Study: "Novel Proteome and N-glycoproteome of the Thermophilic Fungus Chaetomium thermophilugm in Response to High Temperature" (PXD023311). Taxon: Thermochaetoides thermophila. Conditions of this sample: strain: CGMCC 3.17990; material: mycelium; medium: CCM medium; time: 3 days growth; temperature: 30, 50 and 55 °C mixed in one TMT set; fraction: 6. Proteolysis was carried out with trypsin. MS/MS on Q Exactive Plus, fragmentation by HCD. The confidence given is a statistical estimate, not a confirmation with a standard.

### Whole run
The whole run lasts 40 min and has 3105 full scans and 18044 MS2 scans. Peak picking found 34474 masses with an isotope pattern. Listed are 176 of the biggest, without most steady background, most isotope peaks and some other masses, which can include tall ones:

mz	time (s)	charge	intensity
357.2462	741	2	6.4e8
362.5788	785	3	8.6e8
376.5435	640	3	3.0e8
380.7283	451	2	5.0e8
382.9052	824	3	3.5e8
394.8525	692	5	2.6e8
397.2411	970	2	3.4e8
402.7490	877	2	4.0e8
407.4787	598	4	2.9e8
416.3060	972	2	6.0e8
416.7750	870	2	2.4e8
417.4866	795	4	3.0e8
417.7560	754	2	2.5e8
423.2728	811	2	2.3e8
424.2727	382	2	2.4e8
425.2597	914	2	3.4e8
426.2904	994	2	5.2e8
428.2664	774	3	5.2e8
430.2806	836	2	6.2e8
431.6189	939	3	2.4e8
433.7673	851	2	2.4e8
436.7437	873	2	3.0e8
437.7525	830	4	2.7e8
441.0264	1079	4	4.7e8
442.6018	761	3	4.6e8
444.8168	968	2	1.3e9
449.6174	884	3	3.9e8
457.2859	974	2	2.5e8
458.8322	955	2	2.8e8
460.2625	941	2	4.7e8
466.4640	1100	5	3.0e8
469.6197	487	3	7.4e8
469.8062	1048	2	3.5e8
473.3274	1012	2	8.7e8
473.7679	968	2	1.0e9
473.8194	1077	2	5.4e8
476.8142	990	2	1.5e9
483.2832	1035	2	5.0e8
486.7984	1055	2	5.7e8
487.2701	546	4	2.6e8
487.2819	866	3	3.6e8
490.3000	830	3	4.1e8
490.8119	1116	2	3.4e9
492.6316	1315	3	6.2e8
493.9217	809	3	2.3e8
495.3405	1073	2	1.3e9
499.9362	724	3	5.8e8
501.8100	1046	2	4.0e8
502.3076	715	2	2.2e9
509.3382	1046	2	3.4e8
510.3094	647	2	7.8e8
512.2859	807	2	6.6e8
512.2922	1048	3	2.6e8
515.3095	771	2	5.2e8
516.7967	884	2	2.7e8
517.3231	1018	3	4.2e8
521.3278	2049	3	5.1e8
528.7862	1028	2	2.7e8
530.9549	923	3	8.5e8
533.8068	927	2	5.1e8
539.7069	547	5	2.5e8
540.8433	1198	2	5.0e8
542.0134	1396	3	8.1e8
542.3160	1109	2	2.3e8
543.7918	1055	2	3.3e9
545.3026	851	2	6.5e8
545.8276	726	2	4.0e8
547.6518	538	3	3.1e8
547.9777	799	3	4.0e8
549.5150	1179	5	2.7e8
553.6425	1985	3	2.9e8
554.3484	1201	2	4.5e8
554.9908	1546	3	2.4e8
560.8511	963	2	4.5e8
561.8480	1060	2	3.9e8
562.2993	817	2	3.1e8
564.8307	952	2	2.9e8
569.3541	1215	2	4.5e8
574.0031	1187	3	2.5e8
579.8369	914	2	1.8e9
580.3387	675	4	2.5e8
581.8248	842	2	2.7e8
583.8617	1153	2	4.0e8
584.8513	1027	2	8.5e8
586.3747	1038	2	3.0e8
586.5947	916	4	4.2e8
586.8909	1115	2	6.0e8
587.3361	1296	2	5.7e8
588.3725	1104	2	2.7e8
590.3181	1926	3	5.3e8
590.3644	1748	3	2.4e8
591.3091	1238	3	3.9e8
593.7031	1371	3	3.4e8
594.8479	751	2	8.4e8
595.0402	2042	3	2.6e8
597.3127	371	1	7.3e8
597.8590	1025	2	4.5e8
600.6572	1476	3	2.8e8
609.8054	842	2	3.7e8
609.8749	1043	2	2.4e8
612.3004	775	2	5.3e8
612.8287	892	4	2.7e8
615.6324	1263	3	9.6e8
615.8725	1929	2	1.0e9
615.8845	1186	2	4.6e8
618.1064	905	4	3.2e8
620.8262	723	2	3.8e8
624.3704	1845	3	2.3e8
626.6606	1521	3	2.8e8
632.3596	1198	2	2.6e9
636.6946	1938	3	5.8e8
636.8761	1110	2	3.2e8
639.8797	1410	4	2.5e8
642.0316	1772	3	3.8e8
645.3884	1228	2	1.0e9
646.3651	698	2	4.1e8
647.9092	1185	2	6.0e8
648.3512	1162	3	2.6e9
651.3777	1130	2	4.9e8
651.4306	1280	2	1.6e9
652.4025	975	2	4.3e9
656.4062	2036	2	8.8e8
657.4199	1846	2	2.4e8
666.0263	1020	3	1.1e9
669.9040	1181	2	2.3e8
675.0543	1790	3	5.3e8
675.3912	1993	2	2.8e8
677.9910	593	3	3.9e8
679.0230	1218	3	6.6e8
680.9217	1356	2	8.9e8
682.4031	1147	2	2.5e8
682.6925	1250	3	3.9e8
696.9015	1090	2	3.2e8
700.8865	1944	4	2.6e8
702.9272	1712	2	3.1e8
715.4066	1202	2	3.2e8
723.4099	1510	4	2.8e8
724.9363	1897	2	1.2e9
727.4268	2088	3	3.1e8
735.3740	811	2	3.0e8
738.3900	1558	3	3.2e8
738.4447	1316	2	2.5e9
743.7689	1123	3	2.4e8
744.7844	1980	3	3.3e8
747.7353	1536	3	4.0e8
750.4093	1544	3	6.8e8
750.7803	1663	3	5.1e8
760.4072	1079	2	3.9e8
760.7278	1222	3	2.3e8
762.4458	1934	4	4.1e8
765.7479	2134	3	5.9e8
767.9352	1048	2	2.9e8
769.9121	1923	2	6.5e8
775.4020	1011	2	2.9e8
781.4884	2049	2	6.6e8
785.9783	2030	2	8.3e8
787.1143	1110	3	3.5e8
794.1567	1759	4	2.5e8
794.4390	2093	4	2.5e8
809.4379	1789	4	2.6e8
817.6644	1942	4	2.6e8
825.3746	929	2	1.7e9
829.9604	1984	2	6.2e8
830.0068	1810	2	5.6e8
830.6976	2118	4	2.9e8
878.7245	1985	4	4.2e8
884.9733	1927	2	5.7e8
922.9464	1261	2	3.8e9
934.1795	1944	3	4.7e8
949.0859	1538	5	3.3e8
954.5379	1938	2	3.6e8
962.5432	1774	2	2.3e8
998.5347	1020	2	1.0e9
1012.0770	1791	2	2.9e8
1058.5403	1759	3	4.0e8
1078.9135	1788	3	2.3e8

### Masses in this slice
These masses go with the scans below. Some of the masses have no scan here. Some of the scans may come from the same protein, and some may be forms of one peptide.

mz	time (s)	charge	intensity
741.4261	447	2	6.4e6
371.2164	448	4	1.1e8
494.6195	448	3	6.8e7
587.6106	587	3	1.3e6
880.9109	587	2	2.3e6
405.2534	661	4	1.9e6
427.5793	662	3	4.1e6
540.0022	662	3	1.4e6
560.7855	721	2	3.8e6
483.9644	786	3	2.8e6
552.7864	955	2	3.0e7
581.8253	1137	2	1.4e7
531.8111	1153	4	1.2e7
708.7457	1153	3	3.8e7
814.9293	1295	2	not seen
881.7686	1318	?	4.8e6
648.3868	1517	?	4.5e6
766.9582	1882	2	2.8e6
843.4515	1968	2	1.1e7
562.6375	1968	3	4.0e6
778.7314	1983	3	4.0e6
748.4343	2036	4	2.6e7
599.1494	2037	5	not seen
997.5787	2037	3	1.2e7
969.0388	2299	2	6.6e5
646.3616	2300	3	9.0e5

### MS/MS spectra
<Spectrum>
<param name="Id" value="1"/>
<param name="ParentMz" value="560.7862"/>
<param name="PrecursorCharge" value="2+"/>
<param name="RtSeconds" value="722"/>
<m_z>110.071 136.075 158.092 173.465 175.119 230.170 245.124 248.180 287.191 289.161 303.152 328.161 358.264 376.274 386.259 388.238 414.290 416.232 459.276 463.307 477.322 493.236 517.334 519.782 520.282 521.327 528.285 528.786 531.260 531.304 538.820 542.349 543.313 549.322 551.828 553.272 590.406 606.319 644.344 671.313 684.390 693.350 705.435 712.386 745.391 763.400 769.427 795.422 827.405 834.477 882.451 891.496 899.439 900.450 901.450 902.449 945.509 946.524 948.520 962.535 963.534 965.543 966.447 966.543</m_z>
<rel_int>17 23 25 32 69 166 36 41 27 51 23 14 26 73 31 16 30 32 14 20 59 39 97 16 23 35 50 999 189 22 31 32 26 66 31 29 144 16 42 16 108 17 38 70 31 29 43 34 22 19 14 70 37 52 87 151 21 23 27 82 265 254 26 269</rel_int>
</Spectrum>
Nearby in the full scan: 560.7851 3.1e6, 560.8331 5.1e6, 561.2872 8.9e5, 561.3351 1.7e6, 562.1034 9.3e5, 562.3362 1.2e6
Candidates:
1) [+229.1629]-GVYYM[+15.9949]SR - 0.90
Source protein: Ribokinase (CTHT_0030580, G0S3T6, Chaetomium thermophilum)
Assigned peaks: y1 = 175.119, b1 = 287.191, b2 = 386.259, b3 = 549.322, b4 = 712.386, y1-NH3 = 158.092, y2-NH3 = 245.124, y5-CH4SO = 671.313, b5-CH4SO = 795.422, b6-CH4SO = 882.451, a2 = 358.264, a3 = 521.327, a4 = 684.390, precursor-CH4SO++ = 528.786, Y immonium = 136.075, whole tag = 230.170

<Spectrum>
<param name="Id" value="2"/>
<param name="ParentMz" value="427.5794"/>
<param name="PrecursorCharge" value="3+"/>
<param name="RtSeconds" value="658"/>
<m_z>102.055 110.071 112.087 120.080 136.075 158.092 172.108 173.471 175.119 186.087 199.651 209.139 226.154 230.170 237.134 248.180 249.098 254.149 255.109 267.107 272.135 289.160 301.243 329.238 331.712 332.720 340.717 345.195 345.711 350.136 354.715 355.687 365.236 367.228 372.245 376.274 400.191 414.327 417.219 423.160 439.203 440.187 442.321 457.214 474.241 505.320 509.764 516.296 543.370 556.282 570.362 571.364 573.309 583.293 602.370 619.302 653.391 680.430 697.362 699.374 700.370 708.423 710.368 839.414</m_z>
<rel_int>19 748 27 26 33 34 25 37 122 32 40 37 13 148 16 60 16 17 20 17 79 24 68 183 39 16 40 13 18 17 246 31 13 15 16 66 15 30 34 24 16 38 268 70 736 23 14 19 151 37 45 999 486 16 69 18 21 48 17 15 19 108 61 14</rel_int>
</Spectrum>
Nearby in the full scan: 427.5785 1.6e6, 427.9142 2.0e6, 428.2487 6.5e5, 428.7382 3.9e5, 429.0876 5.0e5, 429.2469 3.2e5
Candidates:
1) [+229.1629]-VLEHVGQNR - 0.99
Source protein: RNA helicase (CTHT_0009470, G0S0B9, Chaetomium thermophilum)
Assigned peaks: y1 = 175.119, y2 = 289.160, y3 = 417.219, y4 = 474.241, y5 = 573.309, y6 = 710.368, y6++ = 355.687, y7 = 839.414, b1 = 329.238, b2 = 442.321, b3 = 571.364, b4 = 708.423, b4++ = 354.715, y1-NH3 = 158.092, y2-NH3 = 272.135, y3-NH3 = 400.191, y4-NH3 = 457.214, y5-NH3 = 556.282, b4-H2O++ = 345.711, a1 = 301.243, a2 = 414.327, a3 = 543.370, a4 = 680.430, int GQ = 186.087, int HV-CO = 209.139, int HV = 237.134, int EH-H2O = 249.098, int EH = 267.107, E immonium = 102.055, H immonium = 110.071, R-NH3 immonium = 112.087, whole tag = 230.170

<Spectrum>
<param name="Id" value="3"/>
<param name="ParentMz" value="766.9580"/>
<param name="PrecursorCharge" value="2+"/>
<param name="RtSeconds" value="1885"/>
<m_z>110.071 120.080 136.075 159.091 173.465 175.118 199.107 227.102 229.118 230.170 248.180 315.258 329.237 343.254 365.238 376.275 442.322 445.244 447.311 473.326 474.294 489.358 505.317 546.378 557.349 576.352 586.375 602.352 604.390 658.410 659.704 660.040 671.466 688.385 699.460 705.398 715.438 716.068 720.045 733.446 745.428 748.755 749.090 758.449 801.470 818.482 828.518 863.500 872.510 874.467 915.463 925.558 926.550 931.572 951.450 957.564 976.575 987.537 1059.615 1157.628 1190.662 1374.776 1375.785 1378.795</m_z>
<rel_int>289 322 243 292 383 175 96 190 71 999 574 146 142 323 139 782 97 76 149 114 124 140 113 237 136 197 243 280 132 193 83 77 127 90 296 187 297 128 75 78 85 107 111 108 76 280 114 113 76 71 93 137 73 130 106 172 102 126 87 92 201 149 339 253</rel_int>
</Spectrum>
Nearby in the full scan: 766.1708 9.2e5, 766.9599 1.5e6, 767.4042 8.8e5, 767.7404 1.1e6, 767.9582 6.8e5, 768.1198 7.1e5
Candidates:
1) [+229.1629]-LMQIIEAEK[+229.1629] - 0.99
Source protein: Arginine biosynthesis bifunctional protein ArgJ, mitochondrial (CTHT_0066530, G0SGJ3, Chaetomium thermophilum)
Assigned peaks: y1 = 376.275, y2 = 505.317, y3 = 576.352, y4 = 705.398, y5 = 818.482, y6 = 931.572, y7 = 1059.615, y8 = 1190.662, b1 = 343.254, b2 = 474.294, b3 = 602.352, b4 = 715.438, b5 = 828.518, b6 = 957.564, b8 = 1157.628, a1 = 315.258, precursor-NH3++ = 758.449, whole tag = 230.170

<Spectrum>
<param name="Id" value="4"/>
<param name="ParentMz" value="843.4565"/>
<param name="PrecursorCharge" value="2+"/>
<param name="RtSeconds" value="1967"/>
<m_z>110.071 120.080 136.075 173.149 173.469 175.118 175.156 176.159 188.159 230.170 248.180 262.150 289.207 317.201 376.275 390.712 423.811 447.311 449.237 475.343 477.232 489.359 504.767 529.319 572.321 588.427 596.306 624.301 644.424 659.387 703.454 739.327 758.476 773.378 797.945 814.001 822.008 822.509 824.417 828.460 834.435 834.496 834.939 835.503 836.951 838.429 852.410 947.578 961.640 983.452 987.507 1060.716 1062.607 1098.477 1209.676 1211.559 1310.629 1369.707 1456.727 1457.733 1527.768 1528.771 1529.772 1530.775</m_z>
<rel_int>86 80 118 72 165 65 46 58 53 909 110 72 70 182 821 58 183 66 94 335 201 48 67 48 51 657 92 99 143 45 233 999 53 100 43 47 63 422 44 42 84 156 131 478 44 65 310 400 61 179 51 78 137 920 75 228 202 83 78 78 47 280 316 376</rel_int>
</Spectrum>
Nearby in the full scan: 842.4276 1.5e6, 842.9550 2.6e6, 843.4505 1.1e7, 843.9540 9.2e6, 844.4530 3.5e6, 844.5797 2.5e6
Candidates:
1) [+229.1629]-SC[+57.0215]FDLMDIVK[+229.1629] - 0.90
Source protein: Importin N-terminal domain-containing protein (CTHT_0036850, G0S7M4, Chaetomium thermophilum)
Assigned peaks: y1 = 376.275, y2 = 475.343, y3 = 588.427, y4 = 703.454, y5 = 834.496, y6 = 947.578, y7 = 1062.607, y8 = 1209.676, y9 = 1369.707, b1 = 317.201, b2 = 477.232, b3 = 624.301, b4 = 739.327, b5 = 852.410, b6 = 983.452, b7 = 1098.477, b8 = 1211.559, b9 = 1310.629, a1 = 289.207, a2 = 449.237, a3 = 596.306, a5 = 824.417, precursor-NH3++ = 834.939, F immonium = 120.080, whole tag = 230.170

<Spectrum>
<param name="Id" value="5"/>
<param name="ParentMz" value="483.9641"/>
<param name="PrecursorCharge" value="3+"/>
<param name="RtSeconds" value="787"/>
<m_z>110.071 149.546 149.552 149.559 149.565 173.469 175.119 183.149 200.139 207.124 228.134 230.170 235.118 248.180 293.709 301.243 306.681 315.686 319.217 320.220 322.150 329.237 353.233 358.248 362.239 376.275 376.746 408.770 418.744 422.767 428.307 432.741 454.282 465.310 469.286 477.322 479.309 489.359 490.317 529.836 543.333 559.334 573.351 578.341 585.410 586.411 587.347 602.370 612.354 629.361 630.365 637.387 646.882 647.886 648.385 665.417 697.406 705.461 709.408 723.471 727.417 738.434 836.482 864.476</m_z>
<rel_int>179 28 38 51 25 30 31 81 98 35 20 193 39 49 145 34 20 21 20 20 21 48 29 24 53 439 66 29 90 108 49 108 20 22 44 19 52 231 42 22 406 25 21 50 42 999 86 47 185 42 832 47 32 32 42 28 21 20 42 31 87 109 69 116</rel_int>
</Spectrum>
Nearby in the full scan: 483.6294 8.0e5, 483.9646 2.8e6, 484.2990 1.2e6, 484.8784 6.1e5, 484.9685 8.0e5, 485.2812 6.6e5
Candidates:
1) [+229.1629]-VVDSPHPIK[+229.1629] - 0.99
Source protein: Arginine biosynthesis bifunctional protein ArgJ, mitochondrial (CTHT_0066530, G0SGJ3, Chaetomium thermophilum)
Assigned peaks: y1 = 376.275, y2 = 489.359, y3 = 586.411, y3++ = 293.709, y4 = 723.471, y4++ = 362.239, y6++ = 454.282, b1 = 329.237, b2 = 428.307, b3 = 543.333, b4 = 630.365, b5 = 727.417, b6 = 864.476, b6++ = 432.741, y4-H2O = 705.461, b4-H2O = 612.354, b5-H2O = 709.408, a1 = 301.243, a4 = 602.370, a6 = 836.482, int PH-CO = 207.124, int PH = 235.118, int SPH = 322.150, H immonium = 110.071, whole tag = 230.170

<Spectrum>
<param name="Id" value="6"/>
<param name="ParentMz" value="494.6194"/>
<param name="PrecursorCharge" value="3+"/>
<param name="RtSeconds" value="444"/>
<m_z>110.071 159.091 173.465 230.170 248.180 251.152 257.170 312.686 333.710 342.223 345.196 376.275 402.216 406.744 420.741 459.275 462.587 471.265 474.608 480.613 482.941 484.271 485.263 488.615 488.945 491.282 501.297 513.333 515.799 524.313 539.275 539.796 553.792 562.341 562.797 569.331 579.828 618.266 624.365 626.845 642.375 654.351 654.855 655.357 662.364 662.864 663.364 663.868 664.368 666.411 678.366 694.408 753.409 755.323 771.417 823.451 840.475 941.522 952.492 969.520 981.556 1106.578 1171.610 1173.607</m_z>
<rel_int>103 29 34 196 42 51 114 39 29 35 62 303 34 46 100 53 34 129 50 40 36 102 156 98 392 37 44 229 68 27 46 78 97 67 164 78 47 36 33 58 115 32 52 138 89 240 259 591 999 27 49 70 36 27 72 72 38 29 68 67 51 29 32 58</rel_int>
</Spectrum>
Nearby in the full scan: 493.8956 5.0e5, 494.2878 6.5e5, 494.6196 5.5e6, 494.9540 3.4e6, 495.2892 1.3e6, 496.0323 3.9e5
Candidates:
1) [+229.1629]-DRPIEEHK[+229.1629] - 0.99
Source protein: Ribokinase (CTHT_0030580, G0S3T6, Chaetomium thermophilum)
Assigned peaks: y1 = 376.275, y2 = 513.333, y2++ = 257.170, y3 = 642.375, y4 = 771.417, y6 = 981.556, y6++ = 491.282, y7++ = 569.331, b1 = 345.196, b2 = 501.297, b2++ = 251.152, b5 = 840.475, b5++ = 420.741, b6 = 969.520, b6++ = 485.263, b7 = 1106.578, b7++ = 553.792, y3-H2O = 624.365, y3-H2O++ = 312.686, y4-H2O = 753.409, b2-NH3 = 484.271, b4-NH3 = 694.408, b5-NH3 = 823.451, b6-NH3 = 952.492, a6 = 941.522, precursor-H2O+++ = 488.615, precursor-NH3+++ = 488.945, H immonium = 110.071, whole tag = 230.170

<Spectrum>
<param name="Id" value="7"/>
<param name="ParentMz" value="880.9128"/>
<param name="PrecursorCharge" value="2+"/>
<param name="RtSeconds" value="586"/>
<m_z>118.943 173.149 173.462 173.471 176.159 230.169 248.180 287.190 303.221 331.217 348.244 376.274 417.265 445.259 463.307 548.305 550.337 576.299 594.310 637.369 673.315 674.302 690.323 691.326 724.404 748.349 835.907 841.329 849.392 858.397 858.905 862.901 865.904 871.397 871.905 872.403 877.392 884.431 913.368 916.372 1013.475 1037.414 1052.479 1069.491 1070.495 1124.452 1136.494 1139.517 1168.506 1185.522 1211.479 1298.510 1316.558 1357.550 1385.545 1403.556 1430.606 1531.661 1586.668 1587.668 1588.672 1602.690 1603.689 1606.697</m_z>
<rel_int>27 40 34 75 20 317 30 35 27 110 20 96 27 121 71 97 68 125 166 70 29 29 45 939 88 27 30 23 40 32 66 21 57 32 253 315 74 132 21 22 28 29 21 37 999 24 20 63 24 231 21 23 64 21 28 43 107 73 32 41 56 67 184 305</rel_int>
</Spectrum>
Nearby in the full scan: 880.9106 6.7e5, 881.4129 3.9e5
Candidates:
1) [+229.1629]-TNMN[+0.9840]GEC[+57.0215]SSSSK[+229.1629] - 0.99
Source protein: Lysine decarboxylase-like protein (CTHT_0028220, G0S7I1, Chaetomium thermophilum)
Assigned peaks: y1 = 376.274, y2 = 463.307, y3 = 550.337, y4 = 637.369, y5 = 724.404, y6 = 884.431, y7 = 1013.475, y8 = 1070.495, y9 = 1185.522, y10 = 1316.558, y11 = 1430.606, b1 = 331.217, b2 = 445.259, b3 = 576.299, b4 = 691.326, b5 = 748.349, b6 = 877.392, b7 = 1037.414, b8 = 1124.452, b9 = 1211.479, b10 = 1298.510, b11 = 1385.545, y8-H2O = 1052.479, b4-H2O = 673.315, b4-NH3 = 674.302, a1 = 303.221, a2 = 417.265, a3 = 548.305, a6 = 849.392, a11 = 1357.550, precursor-H2O++ = 871.905, precursor-NH3++ = 872.403, whole tag = 230.169

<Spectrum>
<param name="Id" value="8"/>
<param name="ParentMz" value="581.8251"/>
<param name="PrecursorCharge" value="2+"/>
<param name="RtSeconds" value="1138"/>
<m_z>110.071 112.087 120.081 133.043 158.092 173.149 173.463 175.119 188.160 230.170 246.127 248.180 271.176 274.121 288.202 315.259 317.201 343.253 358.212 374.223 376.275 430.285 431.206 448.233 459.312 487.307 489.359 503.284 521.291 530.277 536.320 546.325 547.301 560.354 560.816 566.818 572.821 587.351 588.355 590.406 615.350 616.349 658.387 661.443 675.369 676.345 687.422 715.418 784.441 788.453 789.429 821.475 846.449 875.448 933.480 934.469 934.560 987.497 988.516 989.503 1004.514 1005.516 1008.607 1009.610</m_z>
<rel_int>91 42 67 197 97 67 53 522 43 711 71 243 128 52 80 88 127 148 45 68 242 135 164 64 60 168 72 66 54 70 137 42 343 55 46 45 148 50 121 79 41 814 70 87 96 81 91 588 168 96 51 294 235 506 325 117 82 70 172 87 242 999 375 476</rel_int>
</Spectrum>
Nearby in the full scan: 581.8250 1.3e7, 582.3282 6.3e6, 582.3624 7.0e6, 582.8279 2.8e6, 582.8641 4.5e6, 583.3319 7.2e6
Candidates:
1) [+229.1629]-SGLEVC[+57.0215]LR - 0.99
Source protein: Importin N-terminal domain-containing protein (CTHT_0036850, G0S7M4, Chaetomium thermophilum)
Assigned peaks: y1 = 175.119, y2 = 288.202, y3 = 448.233, y4 = 547.301, y5 = 676.345, y6 = 789.429, y7 = 846.449, b1 = 317.201, b2 = 374.223, b3 = 487.307, b4 = 616.349, b5 = 715.418, b6 = 875.448, y1-NH3 = 158.092, y2-NH3 = 271.176, y3-NH3 = 431.206, y4-NH3 = 530.277, a3 = 459.312, a4 = 588.355, a5 = 687.422, precursor-H2O++ = 572.821, R-NH3 immonium = 112.087, C(cam) immonium = 133.043, whole tag = 230.170

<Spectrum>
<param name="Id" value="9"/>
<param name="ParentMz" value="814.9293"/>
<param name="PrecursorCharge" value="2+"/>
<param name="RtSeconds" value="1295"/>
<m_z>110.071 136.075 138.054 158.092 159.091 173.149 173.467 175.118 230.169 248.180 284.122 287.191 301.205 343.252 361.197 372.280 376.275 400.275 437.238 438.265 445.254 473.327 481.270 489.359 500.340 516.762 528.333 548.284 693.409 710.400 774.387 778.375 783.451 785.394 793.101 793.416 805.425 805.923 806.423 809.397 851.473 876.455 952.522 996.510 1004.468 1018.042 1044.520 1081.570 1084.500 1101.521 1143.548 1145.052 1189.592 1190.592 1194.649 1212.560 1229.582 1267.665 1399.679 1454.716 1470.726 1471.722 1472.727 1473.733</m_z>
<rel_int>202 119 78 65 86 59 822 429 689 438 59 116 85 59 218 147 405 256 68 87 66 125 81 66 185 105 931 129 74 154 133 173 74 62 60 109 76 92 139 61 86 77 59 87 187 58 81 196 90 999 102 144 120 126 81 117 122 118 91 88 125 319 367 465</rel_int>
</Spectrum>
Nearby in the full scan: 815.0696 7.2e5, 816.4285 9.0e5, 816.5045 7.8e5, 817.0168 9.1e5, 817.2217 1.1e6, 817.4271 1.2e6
Candidates:
1) [+229.1629]-GLQPPETELMER - 0.99
Source protein: Adenylate cyclase (CTHT_0056850, G0SCD7, Chaetomium thermophilum)
Assigned peaks: y1 = 175.118, y4 = 548.284, y6 = 778.375, y8 = 1004.468, y9 = 1101.521, y10 = 1229.582, b1 = 287.191, b2 = 400.275, b3 = 528.333, b6 = 851.473, b7 = 952.522, b8 = 1081.570, b9 = 1194.649, y1-NH3 = 158.092, y9-NH3 = 1084.500, y10-NH3 = 1212.560, a2 = 372.280, a3 = 500.340, precursor-H2O++ = 805.923, whole tag = 230.169, precursor-H2O++ isotope = 806.423

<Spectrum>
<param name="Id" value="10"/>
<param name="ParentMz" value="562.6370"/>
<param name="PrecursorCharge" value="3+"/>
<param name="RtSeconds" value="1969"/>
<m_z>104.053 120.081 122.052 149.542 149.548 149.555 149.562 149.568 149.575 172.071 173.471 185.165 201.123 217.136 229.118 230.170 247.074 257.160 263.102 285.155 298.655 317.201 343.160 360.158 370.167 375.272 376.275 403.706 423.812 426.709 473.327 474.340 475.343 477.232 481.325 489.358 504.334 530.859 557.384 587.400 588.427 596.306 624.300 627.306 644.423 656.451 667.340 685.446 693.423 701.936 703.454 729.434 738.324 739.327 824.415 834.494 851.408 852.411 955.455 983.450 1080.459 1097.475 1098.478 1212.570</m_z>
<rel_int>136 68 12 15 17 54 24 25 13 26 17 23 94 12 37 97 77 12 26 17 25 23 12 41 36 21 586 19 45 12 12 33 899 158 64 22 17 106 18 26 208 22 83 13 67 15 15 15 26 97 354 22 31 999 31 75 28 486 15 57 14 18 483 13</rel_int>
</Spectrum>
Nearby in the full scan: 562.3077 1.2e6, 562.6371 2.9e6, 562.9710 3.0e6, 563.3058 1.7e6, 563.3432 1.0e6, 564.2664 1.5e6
The same neutral mass as scan 4, at another charge and at about the same time. The peaks in common include scan 4's b5, b6, b7, y1, y2, y3, y4 and y5.
Candidates:
1) [+229.1629]-SC[+57.0215]FDLMDIVK[+229.1629] - 0.99
Source protein: Importin N-terminal domain-containing protein (CTHT_0036850, G0S7M4, Chaetomium thermophilum)
Assigned peaks: y1 = 376.275, y2 = 475.343, y3 = 588.427, y4 = 703.454, y5 = 834.494, b1 = 317.201, b2 = 477.232, b3 = 624.300, b4 = 739.327, b5 = 852.411, b6 = 983.450, b7 = 1098.478, y4-H2O = 685.446, b7-H2O = 1080.459, a3 = 596.306, a5 = 824.415, a6 = 955.455, int DL-CO = 201.123, int DL = 229.118, int MD = 247.074, int FD = 263.102, int DLM = 360.158, M immonium = 104.053, F immonium = 120.081, whole tag = 230.170

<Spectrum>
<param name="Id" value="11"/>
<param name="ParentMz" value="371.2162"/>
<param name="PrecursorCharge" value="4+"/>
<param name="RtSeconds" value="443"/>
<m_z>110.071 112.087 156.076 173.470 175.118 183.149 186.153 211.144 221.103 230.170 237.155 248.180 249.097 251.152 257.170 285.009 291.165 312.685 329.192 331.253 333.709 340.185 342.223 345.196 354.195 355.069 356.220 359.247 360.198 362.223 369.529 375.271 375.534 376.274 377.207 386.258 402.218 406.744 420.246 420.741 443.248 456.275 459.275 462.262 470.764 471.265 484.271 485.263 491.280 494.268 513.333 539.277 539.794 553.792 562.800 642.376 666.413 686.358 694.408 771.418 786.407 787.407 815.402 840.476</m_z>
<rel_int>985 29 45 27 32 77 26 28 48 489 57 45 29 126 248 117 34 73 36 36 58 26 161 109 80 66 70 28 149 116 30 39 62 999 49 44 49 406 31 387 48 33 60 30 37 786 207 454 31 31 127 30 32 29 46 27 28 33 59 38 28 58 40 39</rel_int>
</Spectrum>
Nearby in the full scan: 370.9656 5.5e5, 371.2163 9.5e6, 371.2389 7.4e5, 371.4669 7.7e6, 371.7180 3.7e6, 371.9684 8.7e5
Same neutral mass as scan 6, at another charge and at about the same time. Shared peaks include that scan's b6++, b7++, y1, y2, y2++, y3, y4 and y6++.
Candidates:
1) [+229.1629]-DRPIEEHK[+229.1629] - 0.99
Source protein: Ribokinase (CTHT_0030580, G0S3T6, Chaetomium thermophilum)
Assigned peaks: y1 = 376.274, y2 = 513.333, y2++ = 257.170, y3 = 642.376, y4 = 771.418, y6++ = 491.280, b1 = 345.196, b2++ = 251.152, b4++ = 356.220, b5 = 840.476, b5++ = 420.741, b6++ = 485.263, b7++ = 553.792, b7+++ = 369.529, y1-NH3 = 359.247, y3-H2O++ = 312.685, y4-H2O++ = 377.207, b2-NH3 = 484.271, b3-NH3++ = 291.165, b4-NH3 = 694.408, int PI-CO = 183.149, int PI = 211.144, int PIE = 340.185, H immonium = 110.071, R-NH3 immonium = 112.087, whole tag = 230.170

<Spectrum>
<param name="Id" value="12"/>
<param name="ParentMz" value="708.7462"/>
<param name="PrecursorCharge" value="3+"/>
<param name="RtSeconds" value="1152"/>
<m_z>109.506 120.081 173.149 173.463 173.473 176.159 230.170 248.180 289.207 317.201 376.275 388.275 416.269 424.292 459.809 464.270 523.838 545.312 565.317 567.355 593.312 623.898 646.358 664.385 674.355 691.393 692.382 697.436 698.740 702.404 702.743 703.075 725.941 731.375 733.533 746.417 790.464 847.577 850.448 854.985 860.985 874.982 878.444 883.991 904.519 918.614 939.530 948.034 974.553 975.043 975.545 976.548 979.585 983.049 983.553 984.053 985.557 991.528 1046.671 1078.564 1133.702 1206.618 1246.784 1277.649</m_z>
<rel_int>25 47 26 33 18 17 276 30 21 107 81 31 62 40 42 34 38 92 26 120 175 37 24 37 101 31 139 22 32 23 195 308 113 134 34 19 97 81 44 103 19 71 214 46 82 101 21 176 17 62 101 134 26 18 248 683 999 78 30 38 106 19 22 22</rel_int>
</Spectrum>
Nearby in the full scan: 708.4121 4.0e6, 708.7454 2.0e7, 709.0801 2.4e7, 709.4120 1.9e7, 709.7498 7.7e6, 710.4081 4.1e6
Candidates:
1) [+229.1629]-SVEEGFISQANK[+229.1629]K[+229.1629] - 0.99
Source protein: Lysine decarboxylase-like protein (CTHT_0028220, G0S7I1, Chaetomium thermophilum)
Assigned peaks: y1 = 376.275, y2 = 733.533, y3 = 847.577, y3++ = 424.292, y4 = 918.614, y4++ = 459.809, y5 = 1046.671, y5++ = 523.838, y6 = 1133.702, y6++ = 567.355, y7 = 1246.784, y7++ = 623.898, y8++ = 697.436, y9++ = 725.941, y10++ = 790.464, y11++ = 854.985, y12++ = 904.519, b1 = 317.201, b2 = 416.269, b3 = 545.312, b4 = 674.355, b5 = 731.375, b6 = 878.444, b7 = 991.528, b8 = 1078.564, b9 = 1206.618, b10 = 1277.649, b12++ = 874.982, a1 = 289.207, a2 = 388.275, a4 = 646.358, a6 = 850.448, precursor-H2O+++ = 702.743, precursor-NH3+++ = 703.075, F immonium = 120.081, whole tag = 230.170

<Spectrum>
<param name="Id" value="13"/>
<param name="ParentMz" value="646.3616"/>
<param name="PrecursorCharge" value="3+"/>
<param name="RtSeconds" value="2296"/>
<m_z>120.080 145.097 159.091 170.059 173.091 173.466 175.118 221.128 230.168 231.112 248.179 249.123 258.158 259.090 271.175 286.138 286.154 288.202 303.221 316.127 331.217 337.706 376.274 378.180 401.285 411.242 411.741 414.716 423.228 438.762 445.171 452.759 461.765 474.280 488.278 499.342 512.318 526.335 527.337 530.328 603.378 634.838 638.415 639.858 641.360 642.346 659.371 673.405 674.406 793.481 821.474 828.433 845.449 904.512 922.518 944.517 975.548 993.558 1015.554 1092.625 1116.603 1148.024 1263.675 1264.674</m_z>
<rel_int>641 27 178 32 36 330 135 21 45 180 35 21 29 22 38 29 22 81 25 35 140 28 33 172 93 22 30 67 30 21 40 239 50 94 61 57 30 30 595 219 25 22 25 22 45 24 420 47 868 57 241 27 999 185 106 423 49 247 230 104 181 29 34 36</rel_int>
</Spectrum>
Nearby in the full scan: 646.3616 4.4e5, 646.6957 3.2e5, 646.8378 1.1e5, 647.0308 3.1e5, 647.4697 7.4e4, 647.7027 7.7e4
Candidates:
1) [+229.1629]-TPVFFTAVWEELLR - 0.99
Source protein: Importin N-terminal domain-containing protein (CTHT_0036850, G0S7M4, Chaetomium thermophilum)
Assigned peaks: y1 = 175.118, y2 = 288.202, y3 = 401.285, y4 = 530.328, y5 = 659.371, y6 = 845.449, y6++ = 423.228, y7 = 944.517, y8 = 1015.554, y9 = 1116.603, y10 = 1263.675, b1 = 331.217, b3 = 527.337, b4 = 674.406, b5 = 821.474, b6 = 922.518, b7 = 993.558, b8 = 1092.625, y2-NH3 = 271.175, y4-H2O = 512.318, y5-H2O = 641.360, y5-NH3 = 642.346, y6-NH3++ = 414.716, b6-H2O = 904.512, b7-H2O = 975.548, a1 = 303.221, a3 = 499.342, a5 = 793.481, int TA-CO = 145.097, int TA = 173.091, int FT-CO = 221.128, int FT-H2O = 231.112, int FT = 249.123, int VW-CO = 258.158, int EE = 259.090, int VW = 286.154, int WE = 316.127, int WEE = 445.171, F immonium = 120.080, W immonium = 159.091, whole tag = 230.168, y10 isotope = 1264.674

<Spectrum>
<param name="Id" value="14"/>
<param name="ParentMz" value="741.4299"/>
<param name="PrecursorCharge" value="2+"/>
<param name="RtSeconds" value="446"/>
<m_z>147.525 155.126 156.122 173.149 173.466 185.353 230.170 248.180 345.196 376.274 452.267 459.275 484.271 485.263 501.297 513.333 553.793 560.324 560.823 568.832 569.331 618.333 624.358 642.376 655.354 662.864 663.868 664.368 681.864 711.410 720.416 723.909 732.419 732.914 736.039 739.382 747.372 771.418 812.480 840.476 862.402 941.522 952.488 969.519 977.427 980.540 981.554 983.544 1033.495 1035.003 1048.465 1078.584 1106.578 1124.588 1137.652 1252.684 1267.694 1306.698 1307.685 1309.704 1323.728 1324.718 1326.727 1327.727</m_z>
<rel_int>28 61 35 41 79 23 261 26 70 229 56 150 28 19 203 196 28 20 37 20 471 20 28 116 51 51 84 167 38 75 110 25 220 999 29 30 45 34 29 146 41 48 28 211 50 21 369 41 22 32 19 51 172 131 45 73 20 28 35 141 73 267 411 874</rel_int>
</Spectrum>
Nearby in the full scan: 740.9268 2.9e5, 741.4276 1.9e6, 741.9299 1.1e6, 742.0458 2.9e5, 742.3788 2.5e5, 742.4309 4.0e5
The same neutral mass as scan 6, in a different charge state and at about the same time. Recurring here: scan 6's b7, b7++, y1, y2, y3, y4, y6 and y7++.
Candidates:
1) [+229.1629]-DRPIEEHK[+229.1629] - 0.90
Source protein: Ribokinase (CTHT_0030580, G0S3T6, Chaetomium thermophilum)
Assigned peaks: y1 = 376.274, y2 = 513.333, y3 = 642.376, y4 = 771.418, y6 = 981.554, y7 = 1137.652, y7++ = 569.331, b1 = 345.196, b2 = 501.297, b5 = 840.476, b6 = 969.519, b6++ = 485.263, b7 = 1106.578, b7++ = 553.793, y7-H2O++ = 560.324, y7-NH3++ = 560.823, b2-NH3 = 484.271, b6-NH3 = 952.488, a5 = 812.480, a6 = 941.522, a7 = 1078.584, precursor-H2O++ = 732.419, precursor-NH3++ = 732.914, whole tag = 230.170

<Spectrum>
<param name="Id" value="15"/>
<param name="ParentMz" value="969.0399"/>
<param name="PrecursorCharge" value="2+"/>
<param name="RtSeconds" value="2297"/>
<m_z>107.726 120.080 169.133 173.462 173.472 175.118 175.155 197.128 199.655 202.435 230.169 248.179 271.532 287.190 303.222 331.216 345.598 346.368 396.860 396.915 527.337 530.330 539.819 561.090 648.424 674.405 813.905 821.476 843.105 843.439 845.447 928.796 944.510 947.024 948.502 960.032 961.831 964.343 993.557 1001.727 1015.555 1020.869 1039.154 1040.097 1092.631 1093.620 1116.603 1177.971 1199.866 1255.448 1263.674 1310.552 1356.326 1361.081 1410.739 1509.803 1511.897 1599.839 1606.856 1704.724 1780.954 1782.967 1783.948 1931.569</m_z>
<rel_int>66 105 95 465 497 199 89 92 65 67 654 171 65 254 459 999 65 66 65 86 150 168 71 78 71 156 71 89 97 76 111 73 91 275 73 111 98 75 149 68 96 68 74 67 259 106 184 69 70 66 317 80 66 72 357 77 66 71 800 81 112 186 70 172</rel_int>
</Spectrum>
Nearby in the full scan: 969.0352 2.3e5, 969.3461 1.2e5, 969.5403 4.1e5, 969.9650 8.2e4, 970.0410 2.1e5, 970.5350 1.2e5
The same neutral mass as scan 13, in a different charge state and at about the same time. The peaks in common include that scan's b8, y1, y4, y6, y7, y8, y9 and y10.
Candidates:
1) [+229.1629]-TPVFFTAVWEELLR - 0.99
Source protein: Importin N-terminal domain-containing protein (CTHT_0036850, G0S7M4, Chaetomium thermophilum)
Assigned peaks: y1 = 175.118, y4 = 530.330, y6 = 845.447, y7 = 944.510, y8 = 1015.555, y9 = 1116.603, y10 = 1263.674, y11 = 1410.739, y12 = 1509.803, y13 = 1606.856, b1 = 331.216, b3 = 527.337, b4 = 674.405, b5 = 821.476, b7 = 993.557, b8 = 1092.631, a1 = 303.222, precursor-H2O++ = 960.032, int PV-CO = 169.133, int PV = 197.128, F immonium = 120.080, whole tag = 230.169

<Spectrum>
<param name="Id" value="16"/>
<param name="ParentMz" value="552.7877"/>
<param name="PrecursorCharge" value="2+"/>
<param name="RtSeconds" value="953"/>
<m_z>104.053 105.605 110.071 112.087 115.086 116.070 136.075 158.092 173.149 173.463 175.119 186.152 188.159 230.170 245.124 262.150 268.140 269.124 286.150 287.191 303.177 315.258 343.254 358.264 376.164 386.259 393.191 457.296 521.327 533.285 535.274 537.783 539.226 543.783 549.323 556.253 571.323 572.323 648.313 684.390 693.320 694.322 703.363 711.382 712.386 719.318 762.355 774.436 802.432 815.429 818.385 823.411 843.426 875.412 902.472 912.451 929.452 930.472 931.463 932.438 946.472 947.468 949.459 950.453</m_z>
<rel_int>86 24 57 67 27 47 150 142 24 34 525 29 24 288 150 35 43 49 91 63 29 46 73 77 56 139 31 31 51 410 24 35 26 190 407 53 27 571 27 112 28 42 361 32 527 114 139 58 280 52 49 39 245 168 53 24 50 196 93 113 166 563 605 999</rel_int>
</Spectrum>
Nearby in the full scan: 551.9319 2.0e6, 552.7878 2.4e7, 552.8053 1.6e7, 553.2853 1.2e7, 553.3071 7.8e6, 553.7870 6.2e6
Compared with scan 1, the neutral mass is about 16.00 Da lighter. Recurring here: that scan's b1, b2, b3, b4 and y1.
Candidates:
1) [+229.1629]-GVYYMSR - 0.99
Source protein: Ribokinase (CTHT_0030580, G0S3T6, Chaetomium thermophilum)
Assigned peaks: y1 = 175.119, y2 = 262.150, y3 = 393.191, y4 = 556.253, y5 = 719.318, y6 = 818.385, b1 = 287.191, b2 = 386.259, b3 = 549.323, b4 = 712.386, b5 = 843.426, y1-NH3 = 158.092, y2-NH3 = 245.124, y3-NH3 = 376.164, y4-NH3 = 539.226, b6-H2O = 912.451, a2 = 358.264, a3 = 521.327, a4 = 684.390, a5 = 815.429, precursor-H2O++ = 543.783, M immonium = 104.053, R-NH3 immonium = 112.087, Y immonium = 136.075, whole tag = 230.170
Probable co-eluting peptide: [+229.1629]-LNDMVQR (2+), giving y2 = 303.177, b2 = 457.296, y4 = 533.285, b3 = 572.323, y5 = 648.313, b4 = 703.363, y6 = 762.355, b5 = 802.432

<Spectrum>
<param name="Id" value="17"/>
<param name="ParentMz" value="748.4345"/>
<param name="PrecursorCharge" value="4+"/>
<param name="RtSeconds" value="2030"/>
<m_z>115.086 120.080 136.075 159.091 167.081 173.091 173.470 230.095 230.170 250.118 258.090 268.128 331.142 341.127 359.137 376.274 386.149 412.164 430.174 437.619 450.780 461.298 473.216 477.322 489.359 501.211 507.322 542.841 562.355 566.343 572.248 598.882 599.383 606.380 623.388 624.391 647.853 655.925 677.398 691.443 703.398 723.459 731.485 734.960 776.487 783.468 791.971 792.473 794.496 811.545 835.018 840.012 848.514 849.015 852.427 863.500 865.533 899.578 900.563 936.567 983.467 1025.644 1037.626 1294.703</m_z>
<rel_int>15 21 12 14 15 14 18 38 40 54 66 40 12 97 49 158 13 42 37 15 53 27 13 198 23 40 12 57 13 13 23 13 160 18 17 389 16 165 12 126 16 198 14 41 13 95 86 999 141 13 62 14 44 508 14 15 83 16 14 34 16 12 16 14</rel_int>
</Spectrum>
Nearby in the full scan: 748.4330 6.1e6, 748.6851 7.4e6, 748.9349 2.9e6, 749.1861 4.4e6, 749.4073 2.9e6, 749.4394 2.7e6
Candidates:
1) [+229.1629]-TK[+229.1629]PDLALLASDIPC[+57.0215]TAAAVFTK[+229.1629] - 0.99
Source protein: Arginine biosynthesis bifunctional protein ArgJ, mitochondrial (CTHT_0066530, G0SGJ3, Chaetomium thermophilum)
Assigned peaks: y1 = 376.274, y2 = 477.322, y3 = 624.391, y4 = 723.459, y5 = 794.496, y6 = 865.533, y7 = 936.567, y8 = 1037.626, y10 = 1294.703, y10++ = 647.853, b4++ = 450.780, b5++ = 507.322, b6++ = 542.841, b7++ = 599.383, b8++ = 655.925, b9++ = 691.443, b10++ = 734.960, b11++ = 792.473, b12++ = 849.015, y3-H2O = 606.380, y5-H2O = 776.487, y6-NH3 = 848.514, b11-H2O++ = 783.468, b12-H2O++ = 840.012, int TA = 173.091, int PC[+57.0215]-CO = 230.095, int PC[+57.0215] = 258.090, int PC[+57.0215]T-H2O = 341.127, int PC[+57.0215]T = 359.137, int PC[+57.0215]TA = 430.174, int PC[+57.0215]TAA = 501.211, int PC[+57.0215]TAAA = 572.248, F immonium = 120.080, whole tag = 230.170

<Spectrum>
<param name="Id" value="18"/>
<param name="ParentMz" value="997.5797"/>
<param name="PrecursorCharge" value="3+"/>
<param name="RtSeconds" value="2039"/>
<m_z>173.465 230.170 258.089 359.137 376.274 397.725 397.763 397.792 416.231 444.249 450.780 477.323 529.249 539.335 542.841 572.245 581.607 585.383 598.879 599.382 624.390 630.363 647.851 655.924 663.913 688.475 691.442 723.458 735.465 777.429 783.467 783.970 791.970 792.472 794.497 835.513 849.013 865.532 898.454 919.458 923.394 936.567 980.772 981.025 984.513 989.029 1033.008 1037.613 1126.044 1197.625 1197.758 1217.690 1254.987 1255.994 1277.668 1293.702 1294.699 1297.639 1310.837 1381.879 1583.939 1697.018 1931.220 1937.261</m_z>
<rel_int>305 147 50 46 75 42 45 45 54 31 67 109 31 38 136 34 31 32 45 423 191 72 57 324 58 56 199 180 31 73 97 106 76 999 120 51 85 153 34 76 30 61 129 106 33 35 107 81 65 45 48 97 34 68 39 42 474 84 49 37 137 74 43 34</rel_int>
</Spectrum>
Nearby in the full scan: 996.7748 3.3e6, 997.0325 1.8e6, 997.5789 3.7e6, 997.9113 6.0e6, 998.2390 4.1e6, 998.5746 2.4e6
The same neutral mass as scan 17, at another charge and at about the same time. The peaks in common include scan 17's y3, y4, y5, y6, y7, y8, y10 and y10++.
Candidates:
1) [+229.1629]-TK[+229.1629]PDLALLASDIPC[+57.0215]TAAAVFTK[+229.1629] - 0.99
Source protein: Arginine biosynthesis bifunctional protein ArgJ, mitochondrial (CTHT_0066530, G0SGJ3, Chaetomium thermophilum)
Assigned peaks: y1 = 376.274, y2 = 477.323, y3 = 624.390, y4 = 723.458, y5 = 794.497, y6 = 865.532, y7 = 936.567, y8 = 1037.613, y10 = 1294.699, y10++ = 647.851, b2 = 688.475, b4++ = 450.780, b6++ = 542.841, b7 = 1197.758, b7++ = 599.382, b8 = 1310.837, b8++ = 655.924, b9 = 1381.879, b9++ = 691.442, b11 = 1583.939, b11++ = 792.472, b12 = 1697.018, b12++ = 849.013, y10-NH3 = 1277.668, y17-NH3++ = 981.025, b11-H2O++ = 783.467, int PC[+57.0215] = 258.089, int PC[+57.0215]T = 359.137, int PC[+57.0215]TAAA = 572.245, whole tag = 230.170, b11-H2O++ isotope = 783.970

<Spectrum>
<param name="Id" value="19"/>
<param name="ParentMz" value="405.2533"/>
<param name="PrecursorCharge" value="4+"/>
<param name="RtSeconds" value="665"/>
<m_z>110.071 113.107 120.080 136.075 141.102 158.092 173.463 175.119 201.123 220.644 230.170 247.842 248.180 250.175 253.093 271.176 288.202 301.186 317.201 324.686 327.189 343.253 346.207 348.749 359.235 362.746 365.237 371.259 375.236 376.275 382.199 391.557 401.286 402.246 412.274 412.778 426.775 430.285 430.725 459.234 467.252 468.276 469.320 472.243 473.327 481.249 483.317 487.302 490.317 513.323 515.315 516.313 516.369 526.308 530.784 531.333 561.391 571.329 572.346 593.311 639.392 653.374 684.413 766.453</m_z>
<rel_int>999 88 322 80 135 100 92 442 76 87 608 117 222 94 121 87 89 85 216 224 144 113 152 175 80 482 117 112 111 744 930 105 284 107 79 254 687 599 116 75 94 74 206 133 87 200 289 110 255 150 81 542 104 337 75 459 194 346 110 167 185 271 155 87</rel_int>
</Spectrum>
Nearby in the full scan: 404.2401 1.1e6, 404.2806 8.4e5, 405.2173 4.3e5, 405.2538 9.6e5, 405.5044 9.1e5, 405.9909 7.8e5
Candidates:
1) [+229.1629]-K[+229.1629]HQLHDILR - 0.99
Source protein: dolichyl-phosphate beta-glucosyltransferase (CTHT_0032790, G0S5F6, Chaetomium thermophilum)
Assigned peaks: y1 = 175.119, y2 = 288.202, y3 = 401.286, y4 = 516.313, y5 = 653.374, y5++ = 327.189, y6 = 766.453, b2++ = 362.746, b3++ = 426.775, b4++ = 483.317, y1-NH3 = 158.092, y2-NH3 = 271.176, H immonium = 110.071, whole tag = 230.170

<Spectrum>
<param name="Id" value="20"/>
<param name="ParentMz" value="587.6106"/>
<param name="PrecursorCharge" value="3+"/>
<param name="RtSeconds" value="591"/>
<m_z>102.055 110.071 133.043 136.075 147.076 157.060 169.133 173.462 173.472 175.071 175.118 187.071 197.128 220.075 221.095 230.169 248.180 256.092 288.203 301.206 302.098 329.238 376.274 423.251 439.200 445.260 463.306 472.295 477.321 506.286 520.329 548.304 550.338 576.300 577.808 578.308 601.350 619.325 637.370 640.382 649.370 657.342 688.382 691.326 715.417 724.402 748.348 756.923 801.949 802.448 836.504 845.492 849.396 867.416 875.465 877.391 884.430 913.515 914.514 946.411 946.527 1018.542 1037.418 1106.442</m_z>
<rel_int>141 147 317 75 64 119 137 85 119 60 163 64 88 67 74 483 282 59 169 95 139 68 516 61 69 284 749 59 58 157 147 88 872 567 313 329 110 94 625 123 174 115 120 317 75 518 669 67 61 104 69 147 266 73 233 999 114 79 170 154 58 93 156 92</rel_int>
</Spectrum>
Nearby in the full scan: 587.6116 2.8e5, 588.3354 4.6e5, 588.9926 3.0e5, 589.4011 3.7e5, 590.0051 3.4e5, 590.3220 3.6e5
Same neutral mass as scan 7, in a different charge state and at about the same time. The peaks in common include that scan's b6, b7, y1, y2, y3, y4, y5 and y6.
Candidates:
1) [+229.1629]-TNMN[+0.9840]GEC[+57.0215]SSSSK[+229.1629] - 0.99
Source protein: Lysine decarboxylase-like protein (CTHT_0028220, G0S7I1, Chaetomium thermophilum)
Assigned peaks: y1 = 376.274, y2 = 463.306, y3 = 550.338, y4 = 637.370, y5 = 724.402, y6 = 884.430, b2 = 445.260, b3 = 576.300, b4 = 691.326, b5 = 748.348, b6 = 877.391, b7 = 1037.418, b8-H2O = 1106.442, a3 = 548.304, a6 = 849.396, int SS-CO = 147.076, int SS-H2O = 157.060, int SS = 175.071, int GE = 187.071, int N[+0.9840]GE = 302.098, E immonium = 102.055, C(cam) immonium = 133.043, whole tag = 230.169

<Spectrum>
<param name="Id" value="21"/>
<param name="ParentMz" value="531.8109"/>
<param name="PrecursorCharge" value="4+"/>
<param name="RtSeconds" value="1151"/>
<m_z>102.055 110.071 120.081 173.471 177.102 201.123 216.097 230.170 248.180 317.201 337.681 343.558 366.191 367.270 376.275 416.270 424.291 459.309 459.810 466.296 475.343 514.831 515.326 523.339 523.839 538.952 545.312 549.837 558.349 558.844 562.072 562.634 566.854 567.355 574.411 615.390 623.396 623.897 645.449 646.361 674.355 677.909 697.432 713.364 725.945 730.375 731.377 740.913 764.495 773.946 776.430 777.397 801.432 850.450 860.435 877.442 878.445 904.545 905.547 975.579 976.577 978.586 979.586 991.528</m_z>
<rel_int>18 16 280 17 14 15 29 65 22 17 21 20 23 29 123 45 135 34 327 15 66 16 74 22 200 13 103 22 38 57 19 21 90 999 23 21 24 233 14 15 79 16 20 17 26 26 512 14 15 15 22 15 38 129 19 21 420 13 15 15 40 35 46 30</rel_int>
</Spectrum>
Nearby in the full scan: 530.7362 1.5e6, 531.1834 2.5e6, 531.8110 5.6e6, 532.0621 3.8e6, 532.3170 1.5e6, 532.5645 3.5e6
The same neutral mass as scan 12, in a different charge state and at about the same time. Recurring here: that scan's y1, y3++, y4++, y5++, y6++, y7++, y8++ and y9++.
Candidates:
1) [+229.1629]-SVEEGFISQANK[+229.1629]K[+229.1629] - 0.99
Source protein: Lysine decarboxylase-like protein (CTHT_0028220, G0S7I1, Chaetomium thermophilum)
Assigned peaks: y1 = 376.275, y2++ = 367.270, y3++ = 424.291, y4++ = 459.810, y5++ = 523.839, y6++ = 567.355, y7++ = 623.897, y8++ = 697.432, y9++ = 725.945, b1 = 317.201, b2 = 416.270, b3 = 545.312, b4 = 674.355, b5 = 731.377, b6 = 878.445, b7 = 991.528, y5-NH3++ = 515.326, y6-H2O++ = 558.349, y6-NH3++ = 558.844, y7-NH3++ = 615.390, b5-H2O = 713.364, b6-H2O = 860.435, a4 = 646.361, a6 = 850.450, int IS = 201.123, int SQ = 216.097, E immonium = 102.055, F immonium = 120.081, whole tag = 230.170

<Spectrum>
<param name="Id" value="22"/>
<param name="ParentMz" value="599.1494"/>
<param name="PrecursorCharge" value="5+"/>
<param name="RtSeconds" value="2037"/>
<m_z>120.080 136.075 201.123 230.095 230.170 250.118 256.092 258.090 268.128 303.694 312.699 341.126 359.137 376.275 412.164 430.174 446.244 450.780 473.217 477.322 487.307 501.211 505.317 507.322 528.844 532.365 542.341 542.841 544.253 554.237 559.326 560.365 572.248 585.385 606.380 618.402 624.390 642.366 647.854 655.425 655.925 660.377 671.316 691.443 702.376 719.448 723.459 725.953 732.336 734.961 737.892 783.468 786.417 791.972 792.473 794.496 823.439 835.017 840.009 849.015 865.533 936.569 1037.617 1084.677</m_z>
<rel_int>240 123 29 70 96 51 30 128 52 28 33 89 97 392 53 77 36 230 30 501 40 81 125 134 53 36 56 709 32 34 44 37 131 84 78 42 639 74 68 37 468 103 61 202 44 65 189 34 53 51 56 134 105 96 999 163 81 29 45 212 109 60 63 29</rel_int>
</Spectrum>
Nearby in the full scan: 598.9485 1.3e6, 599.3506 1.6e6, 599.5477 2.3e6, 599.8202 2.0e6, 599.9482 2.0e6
Candidates:
1) [+229.1629]-TK[+229.1629]PDLALLASDIPC[+57.0215]TAAAVFTK[+229.1629] as its M+1 isotope - 0.99
Source protein: Arginine biosynthesis bifunctional protein ArgJ, mitochondrial (CTHT_0066530, G0SGJ3, Chaetomium thermophilum)
Assigned peaks: y1 = 376.275, y2 = 477.322, y3 = 624.390, y3++ = 312.699, y4 = 723.459, y5 = 794.496, y6 = 865.533, y7 = 936.569, y8 = 1037.617, y10++ = 647.854, b4++ = 450.780, b5++ = 507.322, b6 = 1084.677, b6++ = 542.841, b8++ = 655.925, b9++ = 691.443, b10++ = 734.961, b11++ = 792.473, b12++ = 849.015, y3-H2O = 606.380, y3-H2O++ = 303.694, b10-H2O++ = 725.953, b11-H2O++ = 783.468, b12-H2O++ = 840.009, int PC[+57.0215]-CO = 230.095, int PC[+57.0215] = 258.090, int PC[+57.0215]T-H2O = 341.126, int PC[+57.0215]T = 359.137, int PC[+57.0215]TA = 430.174, int PC[+57.0215]TAA = 501.211, int PC[+57.0215]TAAA = 572.248, F immonium = 120.080, whole tag = 230.170

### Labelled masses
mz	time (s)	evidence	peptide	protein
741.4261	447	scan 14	[+229.1629]-DRPIEEHK[+229.1629]	Ribokinase (G0S3T6)
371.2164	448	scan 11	[+229.1629]-DRPIEEHK[+229.1629]	Ribokinase (G0S3T6)
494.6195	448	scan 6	[+229.1629]-DRPIEEHK[+229.1629]	Ribokinase (G0S3T6)
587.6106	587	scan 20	[+229.1629]-TNMN[+0.9840]GEC[+57.0215]SSSSK[+229.1629]	Lysine decarboxylase-like protein (G0S7I1)
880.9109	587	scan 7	[+229.1629]-TNMN[+0.9840]GEC[+57.0215]SSSSK[+229.1629]	Lysine decarboxylase-like protein (G0S7I1)
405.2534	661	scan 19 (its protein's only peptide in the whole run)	[+229.1629]-K[+229.1629]HQLHDILR	dolichyl-phosphate beta-glucosyltransferase (G0S5F6) (rests on one peptide)
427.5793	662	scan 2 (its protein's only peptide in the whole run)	[+229.1629]-VLEHVGQNR	RNA helicase (G0S0B9) (rests on one peptide)
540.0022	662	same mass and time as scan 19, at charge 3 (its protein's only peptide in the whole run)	[+229.1629]-K[+229.1629]HQLHDILR	dolichyl-phosphate beta-glucosyltransferase (G0S5F6) (rests on one peptide)
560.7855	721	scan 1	[+229.1629]-GVYYM[+15.9949]SR	Ribokinase (G0S3T6)
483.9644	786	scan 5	[+229.1629]-VVDSPHPIK[+229.1629]	Arginine biosynthesis bifunctional protein ArgJ, mitochondrial (G0SGJ3)
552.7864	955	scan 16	[+229.1629]-GVYYMSR	Ribokinase (G0S3T6)
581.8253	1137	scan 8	[+229.1629]-SGLEVC[+57.0215]LR	Importin N-terminal domain-containing protein (G0S7M4)
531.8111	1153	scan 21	[+229.1629]-SVEEGFISQANK[+229.1629]K[+229.1629]	Lysine decarboxylase-like protein (G0S7I1)
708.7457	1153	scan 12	[+229.1629]-SVEEGFISQANK[+229.1629]K[+229.1629]	Lysine decarboxylase-like protein (G0S7I1)
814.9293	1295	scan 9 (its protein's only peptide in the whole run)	[+229.1629]-GLQPPETELMER	Adenylate cyclase (G0SCD7) (rests on one peptide)
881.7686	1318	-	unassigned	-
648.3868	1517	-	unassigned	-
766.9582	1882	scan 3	[+229.1629]-LMQIIEAEK[+229.1629]	Arginine biosynthesis bifunctional protein ArgJ, mitochondrial (G0SGJ3)
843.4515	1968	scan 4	[+229.1629]-SC[+57.0215]FDLMDIVK[+229.1629]	Importin N-terminal domain-containing protein (G0S7M4)
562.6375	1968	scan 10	[+229.1629]-SC[+57.0215]FDLMDIVK[+229.1629]	Importin N-terminal domain-containing protein (G0S7M4)
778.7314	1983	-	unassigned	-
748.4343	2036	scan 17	[+229.1629]-TK[+229.1629]PDLALLASDIPC[+57.0215]TAAAVFTK[+229.1629]	Arginine biosynthesis bifunctional protein ArgJ, mitochondrial (G0SGJ3)
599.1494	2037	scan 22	[+229.1629]-TK[+229.1629]PDLALLASDIPC[+57.0215]TAAAVFTK[+229.1629] as its M+1 isotope	Arginine biosynthesis bifunctional protein ArgJ, mitochondrial (G0SGJ3)
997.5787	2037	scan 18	[+229.1629]-TK[+229.1629]PDLALLASDIPC[+57.0215]TAAAVFTK[+229.1629]	Arginine biosynthesis bifunctional protein ArgJ, mitochondrial (G0SGJ3)
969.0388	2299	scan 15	[+229.1629]-TPVFFTAVWEELLR	Importin N-terminal domain-containing protein (G0S7M4)
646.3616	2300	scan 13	[+229.1629]-TPVFFTAVWEELLR	Importin N-terminal domain-containing protein (G0S7M4)

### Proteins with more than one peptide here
- Scans 1, 6, 11, 14 and 16: 2 peptides of Ribokinase (CTHT_0030580, G0S3T6, Chaetomium thermophilum). These scans cover residues 56-63 and 251-257 of its 330 residues.
- Scans 3, 5, 17, 18 and 22: 3 peptides of Arginine biosynthesis bifunctional protein ArgJ, mitochondrial (CTHT_0066530, G0SGJ3, Chaetomium thermophilum). These scans cover residues 92-113, 645-653 and 697-705 of its 803 residues.
- Scans 4, 8, 10, 13 and 15: 3 peptides of Importin N-terminal domain-containing protein (CTHT_0036850, G0S7M4, Chaetomium thermophilum). These scans cover residues 199-208, 280-293 and 737-744 of its 1027 residues.
- Scans 7, 12, 20 and 21: 2 peptides of Lysine decarboxylase-like protein (CTHT_0028220, G0S7I1, Chaetomium thermophilum). These scans cover residues 92-103 and 193-205 of its 237 residues.